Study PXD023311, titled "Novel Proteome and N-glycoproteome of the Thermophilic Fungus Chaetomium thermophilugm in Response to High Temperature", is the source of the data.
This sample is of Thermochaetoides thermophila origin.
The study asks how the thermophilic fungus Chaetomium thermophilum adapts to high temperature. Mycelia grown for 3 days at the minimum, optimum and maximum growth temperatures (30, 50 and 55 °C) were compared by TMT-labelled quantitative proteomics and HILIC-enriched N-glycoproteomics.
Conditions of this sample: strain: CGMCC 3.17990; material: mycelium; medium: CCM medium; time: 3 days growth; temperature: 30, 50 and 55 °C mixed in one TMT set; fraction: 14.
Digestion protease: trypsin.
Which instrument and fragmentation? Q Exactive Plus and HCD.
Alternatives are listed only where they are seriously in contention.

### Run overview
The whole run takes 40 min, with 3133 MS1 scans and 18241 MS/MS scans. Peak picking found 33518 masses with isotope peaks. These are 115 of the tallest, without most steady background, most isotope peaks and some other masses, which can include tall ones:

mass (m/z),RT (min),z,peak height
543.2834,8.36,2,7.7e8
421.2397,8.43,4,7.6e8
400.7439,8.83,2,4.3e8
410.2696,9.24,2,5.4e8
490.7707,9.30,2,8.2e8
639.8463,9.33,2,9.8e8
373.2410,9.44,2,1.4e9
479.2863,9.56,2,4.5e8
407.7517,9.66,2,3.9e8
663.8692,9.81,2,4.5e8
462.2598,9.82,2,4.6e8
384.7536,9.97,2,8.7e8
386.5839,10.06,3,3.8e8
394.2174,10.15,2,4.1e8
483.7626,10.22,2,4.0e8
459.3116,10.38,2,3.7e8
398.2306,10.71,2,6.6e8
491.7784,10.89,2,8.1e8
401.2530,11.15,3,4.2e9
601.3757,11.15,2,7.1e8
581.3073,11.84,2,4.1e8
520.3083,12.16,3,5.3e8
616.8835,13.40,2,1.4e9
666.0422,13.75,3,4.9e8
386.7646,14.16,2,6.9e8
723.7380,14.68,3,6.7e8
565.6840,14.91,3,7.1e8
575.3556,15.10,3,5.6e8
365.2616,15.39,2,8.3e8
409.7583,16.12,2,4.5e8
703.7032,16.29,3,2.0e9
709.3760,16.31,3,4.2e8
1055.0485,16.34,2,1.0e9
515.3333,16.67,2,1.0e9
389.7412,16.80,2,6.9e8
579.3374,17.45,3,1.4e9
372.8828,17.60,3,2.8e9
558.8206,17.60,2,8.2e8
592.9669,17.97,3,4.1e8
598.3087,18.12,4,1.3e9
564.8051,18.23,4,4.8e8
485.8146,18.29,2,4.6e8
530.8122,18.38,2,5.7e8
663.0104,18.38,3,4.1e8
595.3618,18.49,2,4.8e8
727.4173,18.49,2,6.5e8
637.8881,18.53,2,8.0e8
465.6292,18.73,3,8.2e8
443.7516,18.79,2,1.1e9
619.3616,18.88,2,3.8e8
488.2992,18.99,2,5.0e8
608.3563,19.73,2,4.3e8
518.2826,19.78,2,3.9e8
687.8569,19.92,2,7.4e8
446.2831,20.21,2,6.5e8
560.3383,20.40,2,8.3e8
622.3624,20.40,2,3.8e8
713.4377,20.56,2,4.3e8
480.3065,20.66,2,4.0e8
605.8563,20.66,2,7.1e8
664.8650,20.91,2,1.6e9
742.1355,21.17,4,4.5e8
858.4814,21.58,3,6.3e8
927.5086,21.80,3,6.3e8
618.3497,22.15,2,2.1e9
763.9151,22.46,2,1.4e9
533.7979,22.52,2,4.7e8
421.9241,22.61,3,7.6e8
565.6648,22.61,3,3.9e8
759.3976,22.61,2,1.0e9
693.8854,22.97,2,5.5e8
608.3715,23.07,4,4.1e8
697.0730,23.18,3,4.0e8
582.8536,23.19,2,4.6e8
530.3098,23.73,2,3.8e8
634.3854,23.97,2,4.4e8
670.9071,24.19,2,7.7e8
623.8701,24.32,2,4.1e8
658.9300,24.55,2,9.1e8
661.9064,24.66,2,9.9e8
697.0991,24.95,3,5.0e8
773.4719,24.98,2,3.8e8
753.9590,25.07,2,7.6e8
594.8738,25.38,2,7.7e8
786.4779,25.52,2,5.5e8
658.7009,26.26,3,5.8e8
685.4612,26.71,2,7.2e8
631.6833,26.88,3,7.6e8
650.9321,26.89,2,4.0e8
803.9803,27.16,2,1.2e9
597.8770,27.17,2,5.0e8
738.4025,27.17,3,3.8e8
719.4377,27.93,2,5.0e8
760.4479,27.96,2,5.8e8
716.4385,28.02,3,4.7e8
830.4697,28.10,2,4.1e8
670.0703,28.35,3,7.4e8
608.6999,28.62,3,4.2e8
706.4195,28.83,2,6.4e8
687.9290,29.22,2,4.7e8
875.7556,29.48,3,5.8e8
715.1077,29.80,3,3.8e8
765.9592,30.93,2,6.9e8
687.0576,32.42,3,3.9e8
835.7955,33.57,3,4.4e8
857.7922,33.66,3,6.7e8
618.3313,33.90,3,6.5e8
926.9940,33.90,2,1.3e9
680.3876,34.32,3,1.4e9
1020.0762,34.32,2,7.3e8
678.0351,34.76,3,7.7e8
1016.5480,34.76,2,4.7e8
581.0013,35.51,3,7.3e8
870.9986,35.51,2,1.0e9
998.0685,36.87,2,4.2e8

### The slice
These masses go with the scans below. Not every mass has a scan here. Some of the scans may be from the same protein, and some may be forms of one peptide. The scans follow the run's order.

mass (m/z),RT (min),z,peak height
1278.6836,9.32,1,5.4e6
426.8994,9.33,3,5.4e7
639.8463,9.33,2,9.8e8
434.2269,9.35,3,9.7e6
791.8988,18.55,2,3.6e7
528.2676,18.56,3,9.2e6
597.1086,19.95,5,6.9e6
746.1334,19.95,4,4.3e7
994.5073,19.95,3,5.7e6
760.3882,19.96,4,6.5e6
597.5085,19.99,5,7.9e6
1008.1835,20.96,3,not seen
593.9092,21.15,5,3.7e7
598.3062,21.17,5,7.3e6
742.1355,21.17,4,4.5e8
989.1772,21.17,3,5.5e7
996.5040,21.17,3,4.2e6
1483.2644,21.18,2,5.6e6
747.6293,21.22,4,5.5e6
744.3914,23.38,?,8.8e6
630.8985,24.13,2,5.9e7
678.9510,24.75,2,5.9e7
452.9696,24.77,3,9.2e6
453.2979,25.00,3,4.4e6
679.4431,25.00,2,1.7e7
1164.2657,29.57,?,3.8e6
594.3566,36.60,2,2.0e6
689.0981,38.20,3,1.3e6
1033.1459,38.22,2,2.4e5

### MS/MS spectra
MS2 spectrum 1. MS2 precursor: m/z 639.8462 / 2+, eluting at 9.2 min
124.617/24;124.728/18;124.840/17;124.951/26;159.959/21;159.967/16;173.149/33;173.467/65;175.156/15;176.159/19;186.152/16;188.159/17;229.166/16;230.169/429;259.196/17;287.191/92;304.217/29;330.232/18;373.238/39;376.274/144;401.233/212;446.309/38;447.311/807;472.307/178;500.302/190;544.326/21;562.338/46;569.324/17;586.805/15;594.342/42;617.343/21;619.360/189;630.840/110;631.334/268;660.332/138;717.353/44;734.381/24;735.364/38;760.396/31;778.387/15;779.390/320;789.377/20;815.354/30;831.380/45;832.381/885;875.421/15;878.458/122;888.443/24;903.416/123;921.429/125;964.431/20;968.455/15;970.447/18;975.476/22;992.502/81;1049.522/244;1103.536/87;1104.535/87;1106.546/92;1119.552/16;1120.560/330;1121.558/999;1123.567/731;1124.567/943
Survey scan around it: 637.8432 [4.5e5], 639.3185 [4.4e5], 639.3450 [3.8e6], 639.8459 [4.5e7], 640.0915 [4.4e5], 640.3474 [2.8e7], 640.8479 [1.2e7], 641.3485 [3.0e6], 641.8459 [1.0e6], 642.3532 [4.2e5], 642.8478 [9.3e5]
Best match: (+229.16)-GNVC(+57.02)GDAK(+229.16)
Estimated confidence: 99%
Source protein: Elongation factor 1-alpha (CTHT_0012210, G0S136, Chaetomium thermophilum)
Ions assigned: 376.27 [y1], 447.31 [y2], 562.34 [y3], 619.36 [y4], 779.39 [y5], 878.46 [y6], 992.50 [y7], 287.19 [b1], 401.23 [b2], 500.30 [b3], 660.33 [b4], 717.35 [b5], 832.38 [b6], 903.42 [b7], 544.33 [y3-18], 975.48 [y7-17], 815.35 [b6-17], 259.20 [a1], 373.24 [a2], 472.31 [a3], 875.42 [a7], 630.84 [precursor-18^2+], 631.33 [precursor-17^2+], 230.17 [intact tag]

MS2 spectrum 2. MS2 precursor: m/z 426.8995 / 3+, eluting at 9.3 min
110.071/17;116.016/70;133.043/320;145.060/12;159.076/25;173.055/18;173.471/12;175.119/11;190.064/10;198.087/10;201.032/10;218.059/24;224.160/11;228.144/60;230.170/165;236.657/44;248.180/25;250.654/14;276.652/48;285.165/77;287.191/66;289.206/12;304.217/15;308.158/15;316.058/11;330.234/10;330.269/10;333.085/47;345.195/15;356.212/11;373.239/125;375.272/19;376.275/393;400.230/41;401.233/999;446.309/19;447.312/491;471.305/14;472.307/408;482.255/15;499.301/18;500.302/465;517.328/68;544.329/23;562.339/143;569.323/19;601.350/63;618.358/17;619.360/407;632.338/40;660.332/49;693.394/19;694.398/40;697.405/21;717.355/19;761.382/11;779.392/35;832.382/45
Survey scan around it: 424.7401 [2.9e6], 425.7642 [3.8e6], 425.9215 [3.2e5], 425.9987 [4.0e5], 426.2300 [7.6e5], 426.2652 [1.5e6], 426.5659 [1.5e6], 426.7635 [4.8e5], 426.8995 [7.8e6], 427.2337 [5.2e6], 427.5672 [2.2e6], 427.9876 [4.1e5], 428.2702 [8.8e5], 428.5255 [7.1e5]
Same neutral mass as scan 1, in a different charge state and at about the same time. The peaks in common include scan 1's b4, b5, b6, y1, y2, y3, y4 and y5.
Best match: (+229.16)-GNVC(+57.02)GDAK(+229.16)
Estimated confidence: 99%
Source protein: Elongation factor 1-alpha (CTHT_0012210, G0S136, Chaetomium thermophilum)
Ions assigned: 376.28 [y1], 447.31 [y2], 224.16 [y2^2+], 562.34 [y3], 619.36 [y4], 779.39 [y5], 287.19 [b1], 401.23 [b2], 500.30 [b3], 660.33 [b4], 717.36 [b5], 832.38 [b6], 544.33 [y3-18], 601.35 [y4-18], 761.38 [y5-18], 373.24 [a2], 472.31 [a3], 632.34 [a4], 145.06 [internal GD-28], 173.06 [internal GD], 190.06 [internal C(+57.02)G-28], 218.06 [internal C(+57.02)G], 333.09 [internal C(+57.02)GD], 133.04 [C(cam) immonium], 230.17 [intact tag]

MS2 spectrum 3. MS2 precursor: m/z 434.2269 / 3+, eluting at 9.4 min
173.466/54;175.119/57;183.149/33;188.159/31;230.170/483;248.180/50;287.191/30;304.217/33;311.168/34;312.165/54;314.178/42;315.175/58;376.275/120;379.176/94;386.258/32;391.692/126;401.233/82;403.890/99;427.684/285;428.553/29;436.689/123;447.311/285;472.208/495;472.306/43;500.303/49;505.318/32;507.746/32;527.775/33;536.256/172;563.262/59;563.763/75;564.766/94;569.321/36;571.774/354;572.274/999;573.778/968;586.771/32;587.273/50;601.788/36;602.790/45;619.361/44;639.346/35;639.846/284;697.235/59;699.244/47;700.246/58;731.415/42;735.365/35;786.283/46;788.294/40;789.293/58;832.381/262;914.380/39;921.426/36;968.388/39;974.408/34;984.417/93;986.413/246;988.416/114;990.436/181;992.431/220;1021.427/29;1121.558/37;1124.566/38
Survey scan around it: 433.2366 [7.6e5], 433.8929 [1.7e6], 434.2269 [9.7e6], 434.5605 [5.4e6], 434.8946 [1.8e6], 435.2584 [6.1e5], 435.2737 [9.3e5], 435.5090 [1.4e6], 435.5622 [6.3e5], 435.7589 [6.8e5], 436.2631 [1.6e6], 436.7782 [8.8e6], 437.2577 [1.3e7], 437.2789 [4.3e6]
Best match: (+229.16)-GNVC(+57.02)GDAK(+229.16) and a sodium ion in place of a proton (+21.982 Da), position not fixed by the fragments
Estimated confidence: 40%
Source protein: Elongation factor 1-alpha (CTHT_0012210, G0S136, Chaetomium thermophilum), if the peptide is right
Ions assigned: 376.28 [y1], 447.31 [y2], 507.75 [y7^2+], 287.19 [b1], 401.23 [b2], 500.30 [b3], 312.17 [y4-18^2+], 472.31 [a3], 428.55 [precursor-17^3+], 230.17 [intact tag]

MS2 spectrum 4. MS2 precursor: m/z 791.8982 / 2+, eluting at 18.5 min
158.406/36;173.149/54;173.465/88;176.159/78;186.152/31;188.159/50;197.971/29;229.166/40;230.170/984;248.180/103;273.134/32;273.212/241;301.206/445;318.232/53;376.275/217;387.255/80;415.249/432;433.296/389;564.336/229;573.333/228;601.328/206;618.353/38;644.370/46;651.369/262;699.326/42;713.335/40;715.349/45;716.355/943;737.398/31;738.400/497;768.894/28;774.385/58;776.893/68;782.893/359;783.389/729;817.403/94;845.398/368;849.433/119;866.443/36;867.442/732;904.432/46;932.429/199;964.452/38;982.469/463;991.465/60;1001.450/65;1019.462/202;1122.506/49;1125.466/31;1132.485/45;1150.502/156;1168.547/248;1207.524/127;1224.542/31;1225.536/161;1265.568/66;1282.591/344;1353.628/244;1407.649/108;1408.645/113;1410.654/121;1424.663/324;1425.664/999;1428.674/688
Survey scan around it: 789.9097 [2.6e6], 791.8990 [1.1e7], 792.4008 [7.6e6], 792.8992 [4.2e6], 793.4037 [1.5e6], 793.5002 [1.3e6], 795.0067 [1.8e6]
Best match: (+229.16)-ANWDESSMGK(+229.16)
Estimated confidence: 99%
Source protein: NAD-dependent epimerase/dehydratase domain-containing protein (CTHT_0053440, G0SDY4, Chaetomium thermophilum)
Ions assigned: 376.28 [y1], 433.30 [y2], 564.34 [y3], 651.37 [y4], 738.40 [y5], 867.44 [y6], 982.47 [y7], 1168.55 [y8], 1282.59 [y9], 301.21 [b1], 415.25 [b2], 601.33 [b3], 716.36 [b4], 845.40 [b5], 932.43 [b6], 1019.46 [b7], 1150.50 [b8], 1207.52 [b9], 849.43 [y6-18], 964.45 [y7-18], 1265.57 [y9-17], 699.33 [b4-17], 1001.45 [b7-18], 1132.49 [b8-18], 273.21 [a1], 387.26 [a2], 573.33 [a3], 817.40 [a5], 904.43 [a6], 991.47 [a7], 1122.51 [a8], 782.89 [precursor-18^2+], 783.39 [precursor-17^2+], 230.17 [intact tag]

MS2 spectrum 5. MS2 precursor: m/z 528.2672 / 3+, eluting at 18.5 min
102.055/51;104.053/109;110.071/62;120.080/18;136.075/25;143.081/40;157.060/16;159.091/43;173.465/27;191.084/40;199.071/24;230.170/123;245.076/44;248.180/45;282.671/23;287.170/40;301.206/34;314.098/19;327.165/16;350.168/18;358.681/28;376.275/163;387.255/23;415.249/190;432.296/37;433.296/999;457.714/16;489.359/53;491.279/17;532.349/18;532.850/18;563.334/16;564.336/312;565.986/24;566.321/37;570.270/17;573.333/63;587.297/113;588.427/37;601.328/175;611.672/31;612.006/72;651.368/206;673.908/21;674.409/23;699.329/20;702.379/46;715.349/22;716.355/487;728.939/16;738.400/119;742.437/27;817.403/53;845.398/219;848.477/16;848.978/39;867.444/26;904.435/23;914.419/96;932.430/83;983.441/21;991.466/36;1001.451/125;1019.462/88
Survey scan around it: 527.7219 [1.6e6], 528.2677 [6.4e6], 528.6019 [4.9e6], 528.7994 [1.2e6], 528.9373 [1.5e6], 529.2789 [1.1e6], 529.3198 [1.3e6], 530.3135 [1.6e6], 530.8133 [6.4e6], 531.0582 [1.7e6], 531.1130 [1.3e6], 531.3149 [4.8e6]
The same neutral mass as scan 4, at another charge and at about the same time. Shared peaks include that scan's b6, b7, y1, y2, y3, y4, y5 and y6.
Best match: (+229.16)-ANWDESSMGK(+229.16)
Estimated confidence: 99%
Source protein: NAD-dependent epimerase/dehydratase domain-containing protein (CTHT_0053440, G0SDY4, Chaetomium thermophilum)
Ions assigned: 376.28 [y1], 433.30 [y2], 564.34 [y3], 282.67 [y3^2+], 651.37 [y4], 738.40 [y5], 867.44 [y6], 301.21 [b1], 415.25 [b2], 601.33 [b3], 716.36 [b4], 845.40 [b5], 932.43 [b6], 1019.46 [b7], 699.33 [b4-17], 914.42 [b6-18], 1001.45 [b7-18], 387.26 [a2], 573.33 [a3], 817.40 [a5], 904.44 [a6], 991.47 [a7], 245.08 [internal DE], 102.06 [E immonium], 104.05 [M immonium], 159.09 [W immonium], 230.17 [intact tag]

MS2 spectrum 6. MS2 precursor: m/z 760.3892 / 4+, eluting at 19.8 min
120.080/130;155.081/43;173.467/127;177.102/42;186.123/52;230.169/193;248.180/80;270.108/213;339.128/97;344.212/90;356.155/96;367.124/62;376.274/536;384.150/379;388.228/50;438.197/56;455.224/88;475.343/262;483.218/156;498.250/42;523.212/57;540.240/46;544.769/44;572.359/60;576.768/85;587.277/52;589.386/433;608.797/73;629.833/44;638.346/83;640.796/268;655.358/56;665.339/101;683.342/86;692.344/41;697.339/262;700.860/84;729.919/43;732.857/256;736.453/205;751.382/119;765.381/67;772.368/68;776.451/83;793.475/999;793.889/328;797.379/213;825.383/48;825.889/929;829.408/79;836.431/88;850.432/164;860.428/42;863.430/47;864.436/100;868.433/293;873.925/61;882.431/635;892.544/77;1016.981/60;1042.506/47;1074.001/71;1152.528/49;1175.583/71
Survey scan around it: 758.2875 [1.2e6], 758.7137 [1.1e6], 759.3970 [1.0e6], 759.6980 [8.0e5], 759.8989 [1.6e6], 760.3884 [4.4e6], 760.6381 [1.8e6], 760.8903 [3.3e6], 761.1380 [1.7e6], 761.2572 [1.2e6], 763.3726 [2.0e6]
Best match: (+229.16)-SVEM(+15.99)HH(+57.02)EQLAEGLPGDNVGFNVK(+229.16)
Estimated confidence: 55%
Close rivals: (+229.16)-SVEM(+15.99)HHE(+57.02)QLAEGLPGDNVGFNVK(+229.16) 15%
Positional isomers that this scan does not fully resolve.
Source protein: Elongation factor 1-alpha (CTHT_0012210, G0S136, Chaetomium thermophilum), if the peptide is right
Ions assigned under the best match: 376.27 [y1], 475.34 [y2], 589.39 [y3], 736.45 [y4], 793.48 [y5], 892.54 [y6], 638.35 [y10^2+], 692.34 [b4], 829.41 [b5], 1152.53 [b7], 576.77 [b7^2+], 640.80 [b8^2+], 697.34 [b9^2+], 732.86 [b10^2+], 797.38 [b11^2+], 825.89 [b12^2+], 882.43 [b13^2+], 1016.98 [b16^2+], 1074.00 [b17^2+], 572.36 [y3-17], 776.45 [y5-17], 629.83 [y10-17^2+], 873.93 [b13-17^2+], 155.08 [internal PG], 270.11 [internal PGD], 384.15 [internal PGDN], 483.22 [internal PGDNV], 540.24 [internal PGDNVG], 120.08 [F immonium], 230.17 [intact tag]

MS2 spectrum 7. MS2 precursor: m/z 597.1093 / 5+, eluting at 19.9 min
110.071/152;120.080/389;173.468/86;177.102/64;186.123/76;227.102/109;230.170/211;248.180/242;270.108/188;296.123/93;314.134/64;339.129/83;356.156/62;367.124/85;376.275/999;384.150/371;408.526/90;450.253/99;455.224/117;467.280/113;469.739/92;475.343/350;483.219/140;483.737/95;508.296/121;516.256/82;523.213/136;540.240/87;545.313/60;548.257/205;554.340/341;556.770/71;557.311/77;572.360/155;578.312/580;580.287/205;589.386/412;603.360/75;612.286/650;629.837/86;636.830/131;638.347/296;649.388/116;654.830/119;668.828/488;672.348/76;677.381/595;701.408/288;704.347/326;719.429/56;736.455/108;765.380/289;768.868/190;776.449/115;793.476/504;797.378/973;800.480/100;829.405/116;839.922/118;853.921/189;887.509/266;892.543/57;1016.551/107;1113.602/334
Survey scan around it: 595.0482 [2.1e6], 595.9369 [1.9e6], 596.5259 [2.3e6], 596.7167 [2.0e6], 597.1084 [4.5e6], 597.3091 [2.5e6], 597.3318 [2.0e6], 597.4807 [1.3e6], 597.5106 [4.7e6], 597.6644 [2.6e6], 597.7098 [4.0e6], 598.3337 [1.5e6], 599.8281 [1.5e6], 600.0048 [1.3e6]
Best match: (+229.16)-SVEM(+15.99)HHEQLAEGLPGDNVGFNVK(+229.16)
Estimated confidence: 99%
Source protein: Elongation factor 1-alpha (CTHT_0012210, G0S136, Chaetomium thermophilum)
Ions assigned: 376.28 [y1], 475.34 [y2], 589.39 [y3], 736.46 [y4], 793.48 [y5], 892.54 [y6], 638.35 [y10^2+], 545.31 [b3], 829.41 [b5], 483.74 [b6^2+], 548.26 [b7^2+], 612.29 [b8^2+], 408.53 [b8^3+], 668.83 [b9^2+], 704.35 [b10^2+], 768.87 [b11^2+], 797.38 [b12^2+], 853.92 [b13^2+], 572.36 [y3-17], 719.43 [y4-17], 776.45 [y5-17], 629.84 [y10-17^2+], 270.11 [internal PGD], 384.15 [internal PGDN], 483.22 [internal PGDNV], 540.24 [internal PGDNVG], 110.07 [H immonium], 120.08 [F immonium], 230.17 [intact tag]

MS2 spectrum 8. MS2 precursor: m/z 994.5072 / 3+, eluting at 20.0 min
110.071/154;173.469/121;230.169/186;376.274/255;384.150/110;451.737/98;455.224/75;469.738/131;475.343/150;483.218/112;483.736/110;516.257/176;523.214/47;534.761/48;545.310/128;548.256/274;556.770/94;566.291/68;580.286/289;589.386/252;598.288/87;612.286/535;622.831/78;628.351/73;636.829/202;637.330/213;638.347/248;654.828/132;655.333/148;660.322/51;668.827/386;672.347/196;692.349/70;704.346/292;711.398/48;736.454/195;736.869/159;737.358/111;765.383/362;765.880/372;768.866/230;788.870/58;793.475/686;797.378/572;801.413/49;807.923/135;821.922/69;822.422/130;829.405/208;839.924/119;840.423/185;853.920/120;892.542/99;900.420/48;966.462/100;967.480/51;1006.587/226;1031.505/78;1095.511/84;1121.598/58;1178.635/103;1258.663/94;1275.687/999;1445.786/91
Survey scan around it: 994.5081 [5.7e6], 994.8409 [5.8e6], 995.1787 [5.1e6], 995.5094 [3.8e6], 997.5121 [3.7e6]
The same neutral mass as scan 7, in a different charge state and at about the same time. The peaks in common include scan 7's b13^2+, y1, y2, y3, y4, y5, y6 and y10^2+.
Best match: (+229.16)-SVEM(+15.99)HHEQLAEGLPGDNVGFNVK(+229.16)
Estimated confidence: 99%
Source protein: Elongation factor 1-alpha (CTHT_0012210, G0S136, Chaetomium thermophilum)
Ions assigned: 376.27 [y1], 475.34 [y2], 589.39 [y3], 736.45 [y4], 793.48 [y5], 892.54 [y6], 1006.59 [y7], 1178.64 [y9], 1275.69 [y10], 638.35 [y10^2+], 1445.79 [y12], 545.31 [b3], 692.35 [b4], 829.41 [b5], 966.46 [b6], 483.74 [b6^2+], 1095.51 [b7], 548.26 [b7^2+], 612.29 [b8^2+], 668.83 [b9^2+], 704.35 [b10^2+], 768.87 [b11^2+], 797.38 [b12^2+], 853.92 [b13^2+], 1258.66 [y10-17], 628.35 [b4-64], 1031.51 [b7-64], 788.87 [b12-17^2+], 801.41 [a5], 384.15 [internal PGDN], 483.22 [internal PGDNV], 110.07 [H immonium], 230.17 [intact tag]

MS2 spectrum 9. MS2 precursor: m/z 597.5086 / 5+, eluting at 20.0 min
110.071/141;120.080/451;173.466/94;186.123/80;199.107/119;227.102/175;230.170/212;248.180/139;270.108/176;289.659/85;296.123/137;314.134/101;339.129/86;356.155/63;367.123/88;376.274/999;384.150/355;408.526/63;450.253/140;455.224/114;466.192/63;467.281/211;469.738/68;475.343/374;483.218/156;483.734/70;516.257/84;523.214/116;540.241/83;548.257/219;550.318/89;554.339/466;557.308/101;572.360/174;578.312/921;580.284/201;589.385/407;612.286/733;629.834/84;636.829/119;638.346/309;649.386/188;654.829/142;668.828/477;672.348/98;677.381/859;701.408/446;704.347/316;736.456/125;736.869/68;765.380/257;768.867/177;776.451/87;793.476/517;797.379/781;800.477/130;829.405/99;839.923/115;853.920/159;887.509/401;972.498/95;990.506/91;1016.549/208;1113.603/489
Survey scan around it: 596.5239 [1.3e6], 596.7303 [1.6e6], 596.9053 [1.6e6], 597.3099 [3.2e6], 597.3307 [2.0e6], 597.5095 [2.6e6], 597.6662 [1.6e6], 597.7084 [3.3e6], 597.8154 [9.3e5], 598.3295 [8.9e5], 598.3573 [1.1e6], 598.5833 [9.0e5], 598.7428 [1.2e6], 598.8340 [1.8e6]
Best match: (+229.16)-SVEM(+15.99)HHEQLAEGLPGDNVGFNVK(+229.16) with an M+2 precursor
Estimated confidence: 98%
Source protein: Elongation factor 1-alpha (CTHT_0012210, G0S136, Chaetomium thermophilum)
Ions assigned: 376.27 [y1], 475.34 [y2], 589.39 [y3], 736.46 [y4], 793.48 [y5], 638.35 [y10^2+], 829.41 [b5], 483.73 [b6^2+], 548.26 [b7^2+], 612.29 [b8^2+], 408.53 [b8^3+], 668.83 [b9^2+], 704.35 [b10^2+], 768.87 [b11^2+], 797.38 [b12^2+], 853.92 [b13^2+], 572.36 [y3-17], 776.45 [y5-17], 629.83 [y10-17^2+], 270.11 [internal PGD], 384.15 [internal PGDN], 483.22 [internal PGDNV], 540.24 [internal PGDNVG], 110.07 [H immonium], 120.08 [F immonium], 230.17 [intact tag]

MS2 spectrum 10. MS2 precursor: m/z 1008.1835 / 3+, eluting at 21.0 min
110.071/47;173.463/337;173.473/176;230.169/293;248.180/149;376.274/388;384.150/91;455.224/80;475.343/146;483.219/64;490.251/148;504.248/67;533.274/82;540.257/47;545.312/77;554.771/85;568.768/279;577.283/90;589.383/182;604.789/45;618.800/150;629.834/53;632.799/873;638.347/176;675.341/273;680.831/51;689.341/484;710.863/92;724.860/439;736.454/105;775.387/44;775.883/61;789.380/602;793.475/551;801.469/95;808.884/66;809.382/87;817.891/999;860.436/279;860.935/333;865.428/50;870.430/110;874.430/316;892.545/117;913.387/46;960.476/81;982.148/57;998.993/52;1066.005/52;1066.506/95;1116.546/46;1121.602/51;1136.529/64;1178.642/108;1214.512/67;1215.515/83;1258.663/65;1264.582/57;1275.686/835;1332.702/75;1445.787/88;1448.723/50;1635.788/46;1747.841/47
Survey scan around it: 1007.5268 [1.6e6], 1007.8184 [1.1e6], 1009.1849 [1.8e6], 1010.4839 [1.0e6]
Best match: (+229.16)-SVEMH(+57.02)HEQLAEGLPGDNVGFNVK(+229.16)
Estimated confidence: 45%
Close rivals: (+229.16)-SVEM(+57.02)HHEQLAEGLPGDNVGFNVK(+229.16) 25%
Positional isomers that this scan does not fully resolve.
Source protein: Elongation factor 1-alpha (CTHT_0012210, G0S136, Chaetomium thermophilum), if the peptide is right
Ions assigned under the best match: 376.27 [y1], 475.34 [y2], 589.38 [y3], 736.45 [y4], 793.48 [y5], 892.55 [y6], 1121.60 [y8], 1178.64 [y9], 1275.69 [y10], 638.35 [y10^2+], 1445.79 [y12], 545.31 [b3], 870.43 [b5], 504.25 [b6^2+], 1136.53 [b7], 568.77 [b7^2+], 1264.58 [b8], 632.80 [b8^2+], 689.34 [b9^2+], 1448.72 [b10], 724.86 [b10^2+], 789.38 [b11^2+], 817.89 [b12^2+], 874.43 [b13^2+], 1066.01 [b17^2+], 1258.66 [y10-17], 629.83 [y10-17^2+], 680.83 [b9-17^2+], 808.88 [b12-18^2+], 809.38 [b12-17^2+], 865.43 [b13-18^2+], 384.15 [internal PGDN], 483.22 [internal PGDNV], 110.07 [H immonium], 230.17 [intact tag], 1066.51 [b17^2+ isotope]

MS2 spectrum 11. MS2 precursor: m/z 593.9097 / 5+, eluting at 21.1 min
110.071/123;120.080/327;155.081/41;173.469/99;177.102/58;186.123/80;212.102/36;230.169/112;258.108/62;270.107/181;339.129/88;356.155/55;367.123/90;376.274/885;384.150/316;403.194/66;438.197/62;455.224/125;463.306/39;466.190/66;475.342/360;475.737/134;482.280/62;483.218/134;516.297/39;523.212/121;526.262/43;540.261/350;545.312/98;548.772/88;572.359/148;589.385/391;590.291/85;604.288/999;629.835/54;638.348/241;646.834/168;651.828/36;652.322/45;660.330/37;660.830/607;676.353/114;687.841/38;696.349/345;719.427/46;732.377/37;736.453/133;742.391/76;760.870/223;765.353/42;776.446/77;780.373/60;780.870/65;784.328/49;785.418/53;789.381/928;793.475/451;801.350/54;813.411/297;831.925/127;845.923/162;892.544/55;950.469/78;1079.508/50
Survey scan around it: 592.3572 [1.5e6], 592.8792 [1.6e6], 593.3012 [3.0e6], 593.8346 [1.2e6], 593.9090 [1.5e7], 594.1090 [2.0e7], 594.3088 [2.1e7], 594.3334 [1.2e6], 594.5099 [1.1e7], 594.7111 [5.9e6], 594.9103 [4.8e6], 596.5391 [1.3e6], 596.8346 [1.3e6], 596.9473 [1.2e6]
Against scan 8, this peptide measures about 15.99 Da lighter. Recurring here: that scan's b3, y1, y2, y3, y4, y5, y6 and y10^2+. Shifted by that mass, divided by the ion's charge: scan 8's b4 to 676.35, b5 to 813.41, b6 to 950.47, b6^2+ to 475.74, b7 to 1079.51.
Best match: (+229.16)-SVEMHHEQLAEGLPGDNVGFNVK(+229.16)
Estimated confidence: 99%
Source protein: Elongation factor 1-alpha (CTHT_0012210, G0S136, Chaetomium thermophilum)
Ions assigned: 376.27 [y1], 475.34 [y2], 589.39 [y3], 736.45 [y4], 793.48 [y5], 892.54 [y6], 638.35 [y10^2+], 545.31 [b3], 676.35 [b4], 813.41 [b5], 950.47 [b6], 475.74 [b6^2+], 1079.51 [b7], 540.26 [b7^2+], 604.29 [b8^2+], 403.19 [b8^3+], 660.83 [b9^2+], 696.35 [b10^2+], 760.87 [b11^2+], 789.38 [b12^2+], 845.92 [b13^2+], 572.36 [y3-17], 719.43 [y4-17], 776.45 [y5-17], 629.84 [y10-17^2+], 651.83 [b9-18^2+], 652.32 [b9-17^2+], 687.84 [b10-17^2+], 780.37 [b12-18^2+], 780.87 [b12-17^2+], 785.42 [a5], 155.08 [internal PG], 258.11 [internal EQ], 270.11 [internal PGD], 384.15 [internal PGDN], 483.22 [internal PGDNV], 110.07 [H immonium], 120.08 [F immonium], 230.17 [intact tag]

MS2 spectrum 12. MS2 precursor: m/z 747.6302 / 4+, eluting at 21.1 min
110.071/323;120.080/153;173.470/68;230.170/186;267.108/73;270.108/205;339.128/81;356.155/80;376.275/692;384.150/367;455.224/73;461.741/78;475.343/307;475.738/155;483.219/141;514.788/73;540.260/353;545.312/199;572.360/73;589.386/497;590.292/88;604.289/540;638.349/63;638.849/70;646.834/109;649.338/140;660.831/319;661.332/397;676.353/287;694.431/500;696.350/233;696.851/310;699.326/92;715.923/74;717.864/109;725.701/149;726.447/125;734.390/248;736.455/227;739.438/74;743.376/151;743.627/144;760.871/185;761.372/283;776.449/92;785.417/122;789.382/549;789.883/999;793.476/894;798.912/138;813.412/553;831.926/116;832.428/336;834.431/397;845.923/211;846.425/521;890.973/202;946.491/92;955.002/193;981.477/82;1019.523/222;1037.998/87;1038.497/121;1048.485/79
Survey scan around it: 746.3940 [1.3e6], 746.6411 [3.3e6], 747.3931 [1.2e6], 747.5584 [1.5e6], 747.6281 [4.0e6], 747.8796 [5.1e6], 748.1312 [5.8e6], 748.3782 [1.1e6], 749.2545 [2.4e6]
Relative to scan 11, this peptide measures about 21.98 Da heavier. Recurring here: scan 11's b11^2+, b12^2+, b13^2+, y1, y2, y3, y4 and y5. Shifted by that mass, divided by the ion's charge: that scan's y10^2+ to 649.34.
Best match: (+229.16)-SVEMHHEQLAEGLPGDNVGFNVK(+229.16) and a sodium ion in place of a proton (+21.982 Da), position not fixed by the fragments
Estimated confidence: 90%
Source protein: Elongation factor 1-alpha (CTHT_0012210, G0S136, Chaetomium thermophilum)
Ions assigned: 376.28 [y1], 475.34 [y2], 589.39 [y3], 736.46 [y4], 793.48 [y5], 649.34 [y10^2+], 734.39 [y12^2+], 798.91 [y13^2+], 834.43 [y14^2+], 890.97 [y15^2+], 955.00 [y16^2+], 1019.52 [y17^2+], 725.70 [y18^3+], 545.31 [b3], 676.35 [b4], 813.41 [b5], 475.74 [b6^2+], 540.26 [b7^2+], 604.29 [b8^2+], 660.83 [b9^2+], 696.35 [b10^2+], 760.87 [b11^2+], 789.38 [b12^2+], 845.92 [b13^2+], 1048.49 [b17^2+], 699.33 [b17^3+], 572.36 [y3-17], 776.45 [y5-17], 946.49 [y16-17^2+], 785.42 [a5], 743.38 [precursor-17^4+], 267.11 [internal HE], 110.07 [H immonium], 120.08 [F immonium], 230.17 [intact tag], 661.33 [b9^2+ isotope], 696.85 [b10^2+ isotope], 743.63 [precursor-17^4+ isotope], 761.37 [b11^2+ isotope], 789.88 [b12^2+ isotope]

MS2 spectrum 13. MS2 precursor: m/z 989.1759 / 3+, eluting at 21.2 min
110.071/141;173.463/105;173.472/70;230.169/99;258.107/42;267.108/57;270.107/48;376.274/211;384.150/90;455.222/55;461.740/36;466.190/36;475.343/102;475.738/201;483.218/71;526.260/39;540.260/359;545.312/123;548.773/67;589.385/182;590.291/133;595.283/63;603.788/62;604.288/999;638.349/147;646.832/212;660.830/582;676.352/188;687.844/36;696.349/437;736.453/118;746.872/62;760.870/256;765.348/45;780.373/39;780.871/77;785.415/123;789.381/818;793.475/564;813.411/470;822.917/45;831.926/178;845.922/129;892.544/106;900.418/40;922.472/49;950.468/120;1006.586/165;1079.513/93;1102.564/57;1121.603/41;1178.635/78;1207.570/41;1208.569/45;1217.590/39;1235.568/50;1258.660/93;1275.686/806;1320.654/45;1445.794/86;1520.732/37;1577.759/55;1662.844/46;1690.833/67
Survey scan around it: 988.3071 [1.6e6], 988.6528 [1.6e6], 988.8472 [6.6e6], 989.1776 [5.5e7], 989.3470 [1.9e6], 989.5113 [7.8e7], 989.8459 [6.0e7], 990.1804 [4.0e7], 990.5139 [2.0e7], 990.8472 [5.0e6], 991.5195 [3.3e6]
Same neutral mass as scan 11, at another charge and at about the same time. The peaks in common include scan 11's b13^2+, y1, y2, y3, y4, y5, y6 and y10^2+.
Best match: (+229.16)-SVEMHHEQLAEGLPGDNVGFNVK(+229.16)
Estimated confidence: 99%
Source protein: Elongation factor 1-alpha (CTHT_0012210, G0S136, Chaetomium thermophilum)
Ions assigned: 376.27 [y1], 475.34 [y2], 589.39 [y3], 736.45 [y4], 793.48 [y5], 892.54 [y6], 1006.59 [y7], 1121.60 [y8], 1178.64 [y9], 1275.69 [y10], 638.35 [y10^2+], 1445.79 [y12], 545.31 [b3], 676.35 [b4], 813.41 [b5], 950.47 [b6], 475.74 [b6^2+], 1079.51 [b7], 540.26 [b7^2+], 1207.57 [b8], 604.29 [b8^2+], 1320.65 [b9], 660.83 [b9^2+], 696.35 [b10^2+], 1520.73 [b11], 760.87 [b11^2+], 1577.76 [b12], 789.38 [b12^2+], 1690.83 [b13], 845.92 [b13^2+], 1258.66 [y10-17], 595.28 [b8-18^2+], 780.37 [b12-18^2+], 780.87 [b12-17^2+], 785.42 [a5], 922.47 [a6], 1662.84 [a13], 258.11 [internal EQ], 267.11 [internal HE], 270.11 [internal PGD], 384.15 [internal PGDN], 483.22 [internal PGDNV], 110.07 [H immonium], 230.17 [intact tag], 1208.57 [b8 isotope]

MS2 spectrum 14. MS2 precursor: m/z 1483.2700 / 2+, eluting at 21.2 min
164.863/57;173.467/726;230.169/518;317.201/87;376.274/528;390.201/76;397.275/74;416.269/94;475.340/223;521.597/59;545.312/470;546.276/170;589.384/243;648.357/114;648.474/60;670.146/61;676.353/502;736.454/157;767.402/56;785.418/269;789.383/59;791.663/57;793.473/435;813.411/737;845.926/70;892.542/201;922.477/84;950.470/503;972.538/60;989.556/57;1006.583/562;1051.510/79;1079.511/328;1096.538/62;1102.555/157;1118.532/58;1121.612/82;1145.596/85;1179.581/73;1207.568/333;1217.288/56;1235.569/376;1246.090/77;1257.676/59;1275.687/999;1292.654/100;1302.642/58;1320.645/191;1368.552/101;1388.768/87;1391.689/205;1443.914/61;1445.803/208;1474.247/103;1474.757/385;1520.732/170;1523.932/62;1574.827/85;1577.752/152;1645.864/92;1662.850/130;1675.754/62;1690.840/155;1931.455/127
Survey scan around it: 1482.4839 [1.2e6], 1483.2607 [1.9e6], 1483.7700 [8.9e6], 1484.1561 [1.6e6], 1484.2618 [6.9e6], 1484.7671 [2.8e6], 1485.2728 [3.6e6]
Same neutral mass as scan 11, at another charge and at about the same time. Shared peaks include scan 11's b12^2+, b13^2+, y1, y2, y3, y4, y5 and y6.
Best match: (+229.16)-SVEMHHEQLAEGLPGDNVGFNVK(+229.16)
Estimated confidence: 90%
Source protein: Elongation factor 1-alpha (CTHT_0012210, G0S136, Chaetomium thermophilum)
Ions assigned: 376.27 [y1], 475.34 [y2], 589.38 [y3], 736.45 [y4], 793.47 [y5], 892.54 [y6], 1006.58 [y7], 1121.61 [y8], 1275.69 [y10], 1388.77 [y11], 1445.80 [y12], 1574.83 [y13], 1645.86 [y14], 1145.60 [y19^2+], 317.20 [b1], 416.27 [b2], 545.31 [b3], 676.35 [b4], 813.41 [b5], 950.47 [b6], 1079.51 [b7], 1207.57 [b8], 1320.65 [b9], 1391.69 [b10], 1520.73 [b11], 1577.75 [b12], 789.38 [b12^2+], 1690.84 [b13], 845.93 [b13^2+], 1246.09 [b21^2+], 989.56 [y7-17], 1257.68 [y10-18], 1302.64 [b9-18], 648.36 [a4], 785.42 [a5], 922.48 [a6], 1051.51 [a7], 1179.58 [a8], 1292.65 [a9], 1662.85 [a13], 1474.25 [precursor-18^2+], 1474.76 [precursor-17^2+], 230.17 [intact tag]

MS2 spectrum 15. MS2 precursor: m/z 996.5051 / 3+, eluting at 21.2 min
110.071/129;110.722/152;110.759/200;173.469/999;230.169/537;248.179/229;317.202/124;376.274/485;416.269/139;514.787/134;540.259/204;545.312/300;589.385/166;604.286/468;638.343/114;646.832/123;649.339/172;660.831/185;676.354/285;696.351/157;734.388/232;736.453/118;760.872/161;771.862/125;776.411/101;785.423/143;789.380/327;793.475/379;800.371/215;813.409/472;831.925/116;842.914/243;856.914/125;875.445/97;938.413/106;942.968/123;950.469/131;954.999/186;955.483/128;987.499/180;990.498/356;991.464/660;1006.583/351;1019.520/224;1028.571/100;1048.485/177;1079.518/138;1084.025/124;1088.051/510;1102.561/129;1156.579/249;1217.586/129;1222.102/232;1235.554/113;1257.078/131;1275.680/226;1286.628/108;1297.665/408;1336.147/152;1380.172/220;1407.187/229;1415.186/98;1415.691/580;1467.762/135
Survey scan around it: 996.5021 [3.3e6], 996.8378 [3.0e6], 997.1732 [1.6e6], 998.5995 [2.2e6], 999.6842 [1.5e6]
Same neutral mass as scan 12, in a different charge state and at about the same time. Shared peaks include scan 12's y1, y3, y4, y5, y10^2+, y12^2+, y16^2+ and y17^2+.
Best match: (+229.16)-SVEMHHEQLAEGLPGDNVGFNVK(+229.16) + a sodium ion in place of a proton (+21.982 Da) (site open)
Estimated confidence: 90%
Source protein: Elongation factor 1-alpha (CTHT_0012210, G0S136, Chaetomium thermophilum)
Ions assigned: 376.27 [y1], 589.39 [y3], 736.45 [y4], 793.48 [y5], 1006.58 [y7], 1297.67 [y10], 649.34 [y10^2+], 1467.76 [y12], 734.39 [y12^2+], 955.00 [y16^2+], 1019.52 [y17^2+], 1088.05 [y18^2+], 1156.58 [y19^2+], 1222.10 [y20^2+], 1286.63 [y21^2+], 1336.15 [y22^2+], 317.20 [b1], 416.27 [b2], 545.31 [b3], 676.35 [b4], 813.41 [b5], 950.47 [b6], 1079.52 [b7], 540.26 [b7^2+], 604.29 [b8^2+], 660.83 [b9^2+], 696.35 [b10^2+], 760.87 [b11^2+], 789.38 [b12^2+], 991.46 [b16^2+], 1048.49 [b17^2+], 1257.08 [b21^2+], 990.50 [precursor-18^3+], 110.07 [H immonium], 230.17 [intact tag]

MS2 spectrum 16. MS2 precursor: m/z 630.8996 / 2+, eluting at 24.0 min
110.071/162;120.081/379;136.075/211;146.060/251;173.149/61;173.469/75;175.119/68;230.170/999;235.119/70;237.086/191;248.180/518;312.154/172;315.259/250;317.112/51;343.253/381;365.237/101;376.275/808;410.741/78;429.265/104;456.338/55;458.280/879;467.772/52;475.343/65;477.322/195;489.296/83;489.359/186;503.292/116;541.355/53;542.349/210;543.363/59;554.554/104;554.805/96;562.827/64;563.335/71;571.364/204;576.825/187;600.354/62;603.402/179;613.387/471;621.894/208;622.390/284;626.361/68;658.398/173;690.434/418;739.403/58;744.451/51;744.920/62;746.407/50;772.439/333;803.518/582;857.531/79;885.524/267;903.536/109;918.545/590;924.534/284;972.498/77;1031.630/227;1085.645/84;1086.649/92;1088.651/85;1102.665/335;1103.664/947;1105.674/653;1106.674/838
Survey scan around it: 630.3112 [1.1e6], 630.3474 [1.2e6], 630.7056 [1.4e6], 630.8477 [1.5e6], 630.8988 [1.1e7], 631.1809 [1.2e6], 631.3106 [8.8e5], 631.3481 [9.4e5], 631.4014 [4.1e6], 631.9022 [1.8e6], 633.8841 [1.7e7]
Best match: (+229.16)-IDLSNIK(+229.16)
Estimated confidence: 50%
Close rivals: (+229.16)-LDLSNIK(+229.16) 50%
The I/L forms fit the peaks equally well.
Source protein: Nucleoporin NUP49 (NUP49, G0S4X2, Chaetomium thermophilum)
Ions assigned under the best match: 376.28 [y1], 489.36 [y2], 603.40 [y3], 690.43 [y4], 803.52 [y5], 918.55 [y6], 343.25 [b1], 458.28 [b2], 571.36 [b3], 658.40 [b4], 772.44 [b5], 885.52 [b6], 315.26 [a1], 857.53 [a6], 621.89 [precursor-18^2+], 622.39 [precursor-17^2+], 230.17 [intact tag]

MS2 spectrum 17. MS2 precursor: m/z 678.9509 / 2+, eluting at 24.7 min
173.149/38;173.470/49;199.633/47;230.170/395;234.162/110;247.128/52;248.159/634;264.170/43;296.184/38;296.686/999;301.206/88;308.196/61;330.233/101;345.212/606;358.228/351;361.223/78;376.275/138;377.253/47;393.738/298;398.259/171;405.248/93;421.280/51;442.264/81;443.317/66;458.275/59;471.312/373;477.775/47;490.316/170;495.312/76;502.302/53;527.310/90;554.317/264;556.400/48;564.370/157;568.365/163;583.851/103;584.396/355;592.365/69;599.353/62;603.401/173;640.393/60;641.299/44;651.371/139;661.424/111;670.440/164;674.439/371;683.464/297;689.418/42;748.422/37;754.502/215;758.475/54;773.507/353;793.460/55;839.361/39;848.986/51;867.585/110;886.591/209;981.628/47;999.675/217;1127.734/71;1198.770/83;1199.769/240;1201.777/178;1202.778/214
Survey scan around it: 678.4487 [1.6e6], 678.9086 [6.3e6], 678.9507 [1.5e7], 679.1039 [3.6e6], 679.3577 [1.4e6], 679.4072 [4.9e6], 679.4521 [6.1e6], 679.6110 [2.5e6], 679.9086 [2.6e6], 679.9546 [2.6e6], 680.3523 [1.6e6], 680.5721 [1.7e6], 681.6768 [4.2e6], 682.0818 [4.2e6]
Best match: (+229.16)-QLIVALNK(+229.16)
Estimated confidence: 99%
Source protein: Elongation factor 1-alpha (CTHT_0012210, G0S136, Chaetomium thermophilum)
Ions assigned: 376.28 [y1], 490.32 [y2], 603.40 [y3], 674.44 [y4], 773.51 [y5], 886.59 [y6], 999.68 [y7], 358.23 [b1], 471.31 [b2], 584.40 [b3], 683.46 [b4], 754.50 [b5], 867.59 [b6], 981.63 [b7], 330.23 [a1], 443.32 [a2], 556.40 [a3], 670.44 [precursor-17^2+], 230.17 [intact tag]

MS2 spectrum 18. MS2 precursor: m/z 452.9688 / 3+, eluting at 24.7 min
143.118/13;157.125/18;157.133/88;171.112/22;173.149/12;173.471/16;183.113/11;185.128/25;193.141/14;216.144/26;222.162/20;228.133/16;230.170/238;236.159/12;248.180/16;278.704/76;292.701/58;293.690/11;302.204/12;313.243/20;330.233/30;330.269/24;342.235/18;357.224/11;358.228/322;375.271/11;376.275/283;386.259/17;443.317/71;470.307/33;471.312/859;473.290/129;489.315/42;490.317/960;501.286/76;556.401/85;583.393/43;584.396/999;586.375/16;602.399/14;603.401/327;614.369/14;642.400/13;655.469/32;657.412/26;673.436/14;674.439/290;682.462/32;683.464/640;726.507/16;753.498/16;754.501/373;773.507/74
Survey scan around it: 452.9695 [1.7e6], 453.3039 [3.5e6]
The same neutral mass as scan 17, at another charge and at about the same time. Recurring here: that scan's b3, b4, b5, y1, y2, y3, y4 and y5.
Best match: (+229.16)-QLIVALNK(+229.16)
Estimated confidence: 99%
Source protein: Elongation factor 1-alpha (CTHT_0012210, G0S136, Chaetomium thermophilum)
Ions assigned: 376.28 [y1], 490.32 [y2], 603.40 [y3], 302.20 [y3^2+], 674.44 [y4], 773.51 [y5], 358.23 [b1], 471.31 [b2], 584.40 [b3], 683.46 [b4], 754.50 [b5], 473.29 [y2-17], 586.38 [y3-17], 293.69 [y3-17^2+], 657.41 [y4-17], 330.23 [a1], 443.32 [a2], 556.40 [a3], 655.47 [a4], 726.51 [a5], 143.12 [internal VA-28], 157.13 [internal AL-28], 171.11 [internal VA], 185.13 [internal AL], 228.13 [internal LN], 230.17 [intact tag]

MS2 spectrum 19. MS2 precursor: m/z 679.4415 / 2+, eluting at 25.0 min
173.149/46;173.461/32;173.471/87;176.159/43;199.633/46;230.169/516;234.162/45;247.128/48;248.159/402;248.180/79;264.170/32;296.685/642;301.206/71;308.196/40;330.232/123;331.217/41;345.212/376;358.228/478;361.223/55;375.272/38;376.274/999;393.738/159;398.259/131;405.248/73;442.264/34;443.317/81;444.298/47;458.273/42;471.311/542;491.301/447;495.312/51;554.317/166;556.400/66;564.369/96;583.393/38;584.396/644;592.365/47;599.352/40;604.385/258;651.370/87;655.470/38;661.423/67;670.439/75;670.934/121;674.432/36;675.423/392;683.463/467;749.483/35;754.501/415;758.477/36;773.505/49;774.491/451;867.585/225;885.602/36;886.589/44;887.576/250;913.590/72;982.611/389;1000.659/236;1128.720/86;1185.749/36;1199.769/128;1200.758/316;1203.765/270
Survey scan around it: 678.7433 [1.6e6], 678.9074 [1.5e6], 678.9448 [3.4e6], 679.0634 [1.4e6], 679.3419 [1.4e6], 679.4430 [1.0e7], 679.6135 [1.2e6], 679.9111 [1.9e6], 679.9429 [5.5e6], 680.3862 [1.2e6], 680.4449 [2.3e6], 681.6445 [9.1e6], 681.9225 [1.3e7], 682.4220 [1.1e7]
Relative to scan 17, this peptide measures about 0.98 Da heavier. The peaks in common include that scan's b1, b2, b3, b4, b5, b6 and y1. Shifted by that mass: that scan's b7 to 982.61, y2 to 491.30, y3 to 604.39, y4 to 675.42, y5 to 774.49.
Best match: (+229.16)-QLIVALN(+0.98)K(+229.16)
Estimated confidence: 99%
Source protein: Elongation factor 1-alpha (CTHT_0012210, G0S136, Chaetomium thermophilum)
Ions assigned: 376.27 [y1], 491.30 [y2], 604.39 [y3], 675.42 [y4], 774.49 [y5], 887.58 [y6], 1000.66 [y7], 358.23 [b1], 471.31 [b2], 584.40 [b3], 683.46 [b4], 754.50 [b5], 867.59 [b6], 982.61 [b7], 330.23 [a1], 443.32 [a2], 556.40 [a3], 655.47 [a4], 670.44 [precursor-18^2+], 670.93 [precursor-17^2+], 230.17 [intact tag]

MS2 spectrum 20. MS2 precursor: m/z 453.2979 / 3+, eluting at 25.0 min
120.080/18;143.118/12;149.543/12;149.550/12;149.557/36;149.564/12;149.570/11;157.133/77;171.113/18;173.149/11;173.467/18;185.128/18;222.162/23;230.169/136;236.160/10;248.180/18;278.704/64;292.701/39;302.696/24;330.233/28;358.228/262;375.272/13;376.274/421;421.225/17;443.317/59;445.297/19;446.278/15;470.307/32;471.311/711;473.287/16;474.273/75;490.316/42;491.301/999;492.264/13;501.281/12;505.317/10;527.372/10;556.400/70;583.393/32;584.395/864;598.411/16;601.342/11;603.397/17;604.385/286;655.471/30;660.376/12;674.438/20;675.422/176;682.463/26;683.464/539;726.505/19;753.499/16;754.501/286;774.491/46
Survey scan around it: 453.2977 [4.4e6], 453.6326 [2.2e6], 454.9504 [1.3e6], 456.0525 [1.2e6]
Same neutral mass as scan 19, at another charge and at about the same time. Shared peaks include that scan's b3, b4, b5, y1, y2, y3, y4 and y5.
Best match: (+229.16)-QLIVALN(+0.98)K(+229.16)
Estimated confidence: 99%
Source protein: Elongation factor 1-alpha (CTHT_0012210, G0S136, Chaetomium thermophilum)
Ions assigned: 376.27 [y1], 491.30 [y2], 604.39 [y3], 302.70 [y3^2+], 675.42 [y4], 774.49 [y5], 358.23 [b1], 471.31 [b2], 584.40 [b3], 683.46 [b4], 754.50 [b5], 474.27 [y2-17], 330.23 [a1], 443.32 [a2], 556.40 [a3], 655.47 [a4], 726.51 [a5], 143.12 [internal VA-28], 157.13 [internal AL-28], 171.11 [internal VA], 185.13 [internal AL], 230.17 [intact tag]

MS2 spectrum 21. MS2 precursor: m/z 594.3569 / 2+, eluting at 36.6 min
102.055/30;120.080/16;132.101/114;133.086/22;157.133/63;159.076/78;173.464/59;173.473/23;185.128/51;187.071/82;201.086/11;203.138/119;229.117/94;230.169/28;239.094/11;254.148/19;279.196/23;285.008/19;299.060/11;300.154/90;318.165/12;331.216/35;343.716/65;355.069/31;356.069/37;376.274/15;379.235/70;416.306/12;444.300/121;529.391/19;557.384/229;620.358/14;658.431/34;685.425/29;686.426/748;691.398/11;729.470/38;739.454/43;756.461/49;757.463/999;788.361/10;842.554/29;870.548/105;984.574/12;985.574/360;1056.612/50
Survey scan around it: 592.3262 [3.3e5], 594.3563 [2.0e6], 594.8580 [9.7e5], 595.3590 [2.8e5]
Best match: (+229.16)-TLLEAIDAI
Estimated confidence: 99%
Source protein: Elongation factor 1-alpha (CTHT_0012210, G0S136, Chaetomium thermophilum)
Ions assigned: 132.10 [y1], 203.14 [y2], 318.17 [y3], 331.22 [b1], 444.30 [b2], 557.38 [b3], 686.43 [b4], 757.46 [b5], 870.55 [b6], 985.57 [b7], 1056.61 [b8], 185.13 [y2-18], 300.15 [y3-18], 739.45 [b5-18], 416.31 [a2], 529.39 [a3], 658.43 [a4], 729.47 [a5], 842.55 [a6], 159.08 [internal DA-28], 187.07 [internal DA], 201.09 [internal EA], 229.12 [internal ID], 102.06 [E immonium], 230.17 [intact tag]

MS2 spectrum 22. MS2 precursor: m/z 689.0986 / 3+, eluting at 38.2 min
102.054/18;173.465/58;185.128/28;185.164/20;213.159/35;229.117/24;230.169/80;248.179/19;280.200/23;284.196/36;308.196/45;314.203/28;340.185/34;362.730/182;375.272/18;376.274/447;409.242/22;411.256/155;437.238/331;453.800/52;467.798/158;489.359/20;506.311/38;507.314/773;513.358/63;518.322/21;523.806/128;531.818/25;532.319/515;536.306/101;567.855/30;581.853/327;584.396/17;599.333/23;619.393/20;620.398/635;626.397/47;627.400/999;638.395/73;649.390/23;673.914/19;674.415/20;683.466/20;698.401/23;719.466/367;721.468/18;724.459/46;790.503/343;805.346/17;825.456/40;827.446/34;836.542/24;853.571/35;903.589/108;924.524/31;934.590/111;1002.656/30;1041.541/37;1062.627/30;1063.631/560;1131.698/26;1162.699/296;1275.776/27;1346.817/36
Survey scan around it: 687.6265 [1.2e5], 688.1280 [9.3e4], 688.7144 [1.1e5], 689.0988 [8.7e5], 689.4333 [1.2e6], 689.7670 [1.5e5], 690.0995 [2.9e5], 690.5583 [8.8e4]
Best match: (+229.16)-LGLNPPIEVLAVLMK(+229.16)
Estimated confidence: 99%
Source protein: Uncharacterized protein (CTHT_0001730, G0RZ52, Chaetomium thermophilum)
Ions assigned: 376.27 [y1], 507.31 [y2], 620.40 [y3], 719.47 [y4], 790.50 [y5], 903.59 [y6], 1002.66 [y7], 1131.70 [y8], 513.36 [b3], 627.40 [b4], 724.46 [b5], 934.59 [b7], 1063.63 [b8], 1162.70 [b9], 1275.78 [b10], 1346.82 [b11], 185.13 [internal LA], 185.16 [internal VL-28], 213.16 [internal VL], 229.12 [internal EV], 284.20 [internal VLA], 308.20 [internal PPI], 340.19 [internal PIE], 437.24 [internal PPIE], 536.31 [internal PPIEV], 649.39 [internal PPIEVL], 102.05 [E immonium], 230.17 [intact tag]

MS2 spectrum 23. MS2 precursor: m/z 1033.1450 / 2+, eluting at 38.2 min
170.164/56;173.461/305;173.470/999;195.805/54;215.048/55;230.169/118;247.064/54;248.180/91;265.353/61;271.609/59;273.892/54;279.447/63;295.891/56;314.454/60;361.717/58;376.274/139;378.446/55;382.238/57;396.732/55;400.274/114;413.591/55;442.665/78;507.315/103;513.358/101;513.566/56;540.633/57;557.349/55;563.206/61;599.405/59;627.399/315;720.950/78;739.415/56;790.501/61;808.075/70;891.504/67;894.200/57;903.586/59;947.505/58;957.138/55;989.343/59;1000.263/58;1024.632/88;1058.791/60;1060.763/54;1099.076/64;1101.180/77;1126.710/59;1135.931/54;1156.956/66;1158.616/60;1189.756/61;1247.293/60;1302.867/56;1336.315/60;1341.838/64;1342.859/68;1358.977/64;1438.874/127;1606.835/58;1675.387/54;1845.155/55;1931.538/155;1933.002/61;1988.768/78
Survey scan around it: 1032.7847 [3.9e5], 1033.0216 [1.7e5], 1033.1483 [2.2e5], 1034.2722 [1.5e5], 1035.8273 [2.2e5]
Same neutral mass as scan 22, at another charge and at about the same time. Recurring here: scan 22's b3, b4, y1, y2, y5 and y6.
Best match: (+229.16)-LGLNPPIEVLAVLMK(+229.16)
Estimated confidence: 99%
Source protein: Uncharacterized protein (CTHT_0001730, G0RZ52, Chaetomium thermophilum)
Ions assigned: 376.27 [y1], 507.32 [y2], 790.50 [y5], 903.59 [y6], 1341.84 [y10], 1438.87 [y11], 400.27 [b2], 513.36 [b3], 627.40 [b4], 557.35 [y8-18^2+], 599.41 [a4], 1024.63 [precursor-17^2+], 230.17 [intact tag]

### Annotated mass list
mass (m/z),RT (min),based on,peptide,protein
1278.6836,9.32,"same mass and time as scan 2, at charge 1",(+229.16)-GNVC(+57.02)GDAK(+229.16),Elongation factor 1-alpha (G0S136)
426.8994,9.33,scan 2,(+229.16)-GNVC(+57.02)GDAK(+229.16),Elongation factor 1-alpha (G0S136)
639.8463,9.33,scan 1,(+229.16)-GNVC(+57.02)GDAK(+229.16),Elongation factor 1-alpha (G0S136)
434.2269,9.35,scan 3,(+229.16)-GNVC(+57.02)GDAK(+229.16) + a sodium ion in place of a proton (+21.982 Da) (site open) (only a guess),"Elongation factor 1-alpha (G0S136), if the peptide is right"
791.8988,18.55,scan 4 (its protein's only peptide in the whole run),(+229.16)-ANWDESSMGK(+229.16),NAD-dependent epimerase/dehydratase domain-containing protein (G0SDY4) (rests on one peptide)
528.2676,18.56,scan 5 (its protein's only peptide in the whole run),(+229.16)-ANWDESSMGK(+229.16),NAD-dependent epimerase/dehydratase domain-containing protein (G0SDY4) (rests on one peptide)
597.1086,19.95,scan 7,(+229.16)-SVEM(+15.99)HHEQLAEGLPGDNVGFNVK(+229.16),Elongation factor 1-alpha (G0S136)
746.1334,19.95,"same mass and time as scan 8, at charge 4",(+229.16)-SVEM(+15.99)HHEQLAEGLPGDNVGFNVK(+229.16),Elongation factor 1-alpha (G0S136)
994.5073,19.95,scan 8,(+229.16)-SVEM(+15.99)HHEQLAEGLPGDNVGFNVK(+229.16),Elongation factor 1-alpha (G0S136)
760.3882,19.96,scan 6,(+229.16)-SVEM(+15.99)HH(+57.02)EQLAEGLPGDNVGFNVK(+229.16) (uncertain),"Elongation factor 1-alpha (G0S136), if the peptide is right"
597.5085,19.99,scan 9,(+229.16)-SVEM(+15.99)HHEQLAEGLPGDNVGFNVK(+229.16) with an M+2 precursor,Elongation factor 1-alpha (G0S136)
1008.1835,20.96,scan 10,(+229.16)-SVEMH(+57.02)HEQLAEGLPGDNVGFNVK(+229.16) (only a guess),"Elongation factor 1-alpha (G0S136), if the peptide is right"
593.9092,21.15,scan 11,(+229.16)-SVEMHHEQLAEGLPGDNVGFNVK(+229.16),Elongation factor 1-alpha (G0S136)
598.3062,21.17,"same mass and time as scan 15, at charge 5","(+229.16)-SVEMHHEQLAEGLPGDNVGFNVK(+229.16) and a sodium ion in place of a proton (+21.982 Da), position not fixed by the fragments",Elongation factor 1-alpha (G0S136)
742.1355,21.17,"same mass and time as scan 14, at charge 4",(+229.16)-SVEMHHEQLAEGLPGDNVGFNVK(+229.16),Elongation factor 1-alpha (G0S136)
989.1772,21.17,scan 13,(+229.16)-SVEMHHEQLAEGLPGDNVGFNVK(+229.16),Elongation factor 1-alpha (G0S136)
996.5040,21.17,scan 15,"(+229.16)-SVEMHHEQLAEGLPGDNVGFNVK(+229.16) and a sodium ion in place of a proton (+21.982 Da), position not fixed by the fragments",Elongation factor 1-alpha (G0S136)
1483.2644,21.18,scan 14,(+229.16)-SVEMHHEQLAEGLPGDNVGFNVK(+229.16),Elongation factor 1-alpha (G0S136)
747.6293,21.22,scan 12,"(+229.16)-SVEMHHEQLAEGLPGDNVGFNVK(+229.16) plus a sodium ion in place of a proton (+21.982 Da), site not determined",Elongation factor 1-alpha (G0S136)
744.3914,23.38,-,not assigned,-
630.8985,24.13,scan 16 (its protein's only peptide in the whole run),(+229.16)-IDLSNIK(+229.16) (I or L uncertain),NUP49 (rests on one peptide)
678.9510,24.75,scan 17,(+229.16)-QLIVALNK(+229.16),Elongation factor 1-alpha (G0S136)
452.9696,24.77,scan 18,(+229.16)-QLIVALNK(+229.16),Elongation factor 1-alpha (G0S136)
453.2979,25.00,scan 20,(+229.16)-QLIVALN(+0.98)K(+229.16),Elongation factor 1-alpha (G0S136)
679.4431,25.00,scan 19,(+229.16)-QLIVALN(+0.98)K(+229.16),Elongation factor 1-alpha (G0S136)
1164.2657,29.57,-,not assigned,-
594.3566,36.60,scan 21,(+229.16)-TLLEAIDAI,Elongation factor 1-alpha (G0S136)
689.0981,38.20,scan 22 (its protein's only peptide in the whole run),(+229.16)-LGLNPPIEVLAVLMK(+229.16),Uncharacterized protein (G0RZ52) (rests on one peptide)
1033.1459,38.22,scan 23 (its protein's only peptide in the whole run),(+229.16)-LGLNPPIEVLAVLMK(+229.16),Uncharacterized protein (G0RZ52) (rests on one peptide)

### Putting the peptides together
- Scans 1, 2, 7, 8, 9, 11, 12, 13, 14, 15, 17, 18, 19, 20 and 21: 4 peptides of Elongation factor 1-alpha (CTHT_0012210, G0S136, Chaetomium thermophilum). These scans cover residues 148-155, 226-234, 290-312 and 322-329 of its 460 residues. Scans 3, 6 and 10 may belong here too.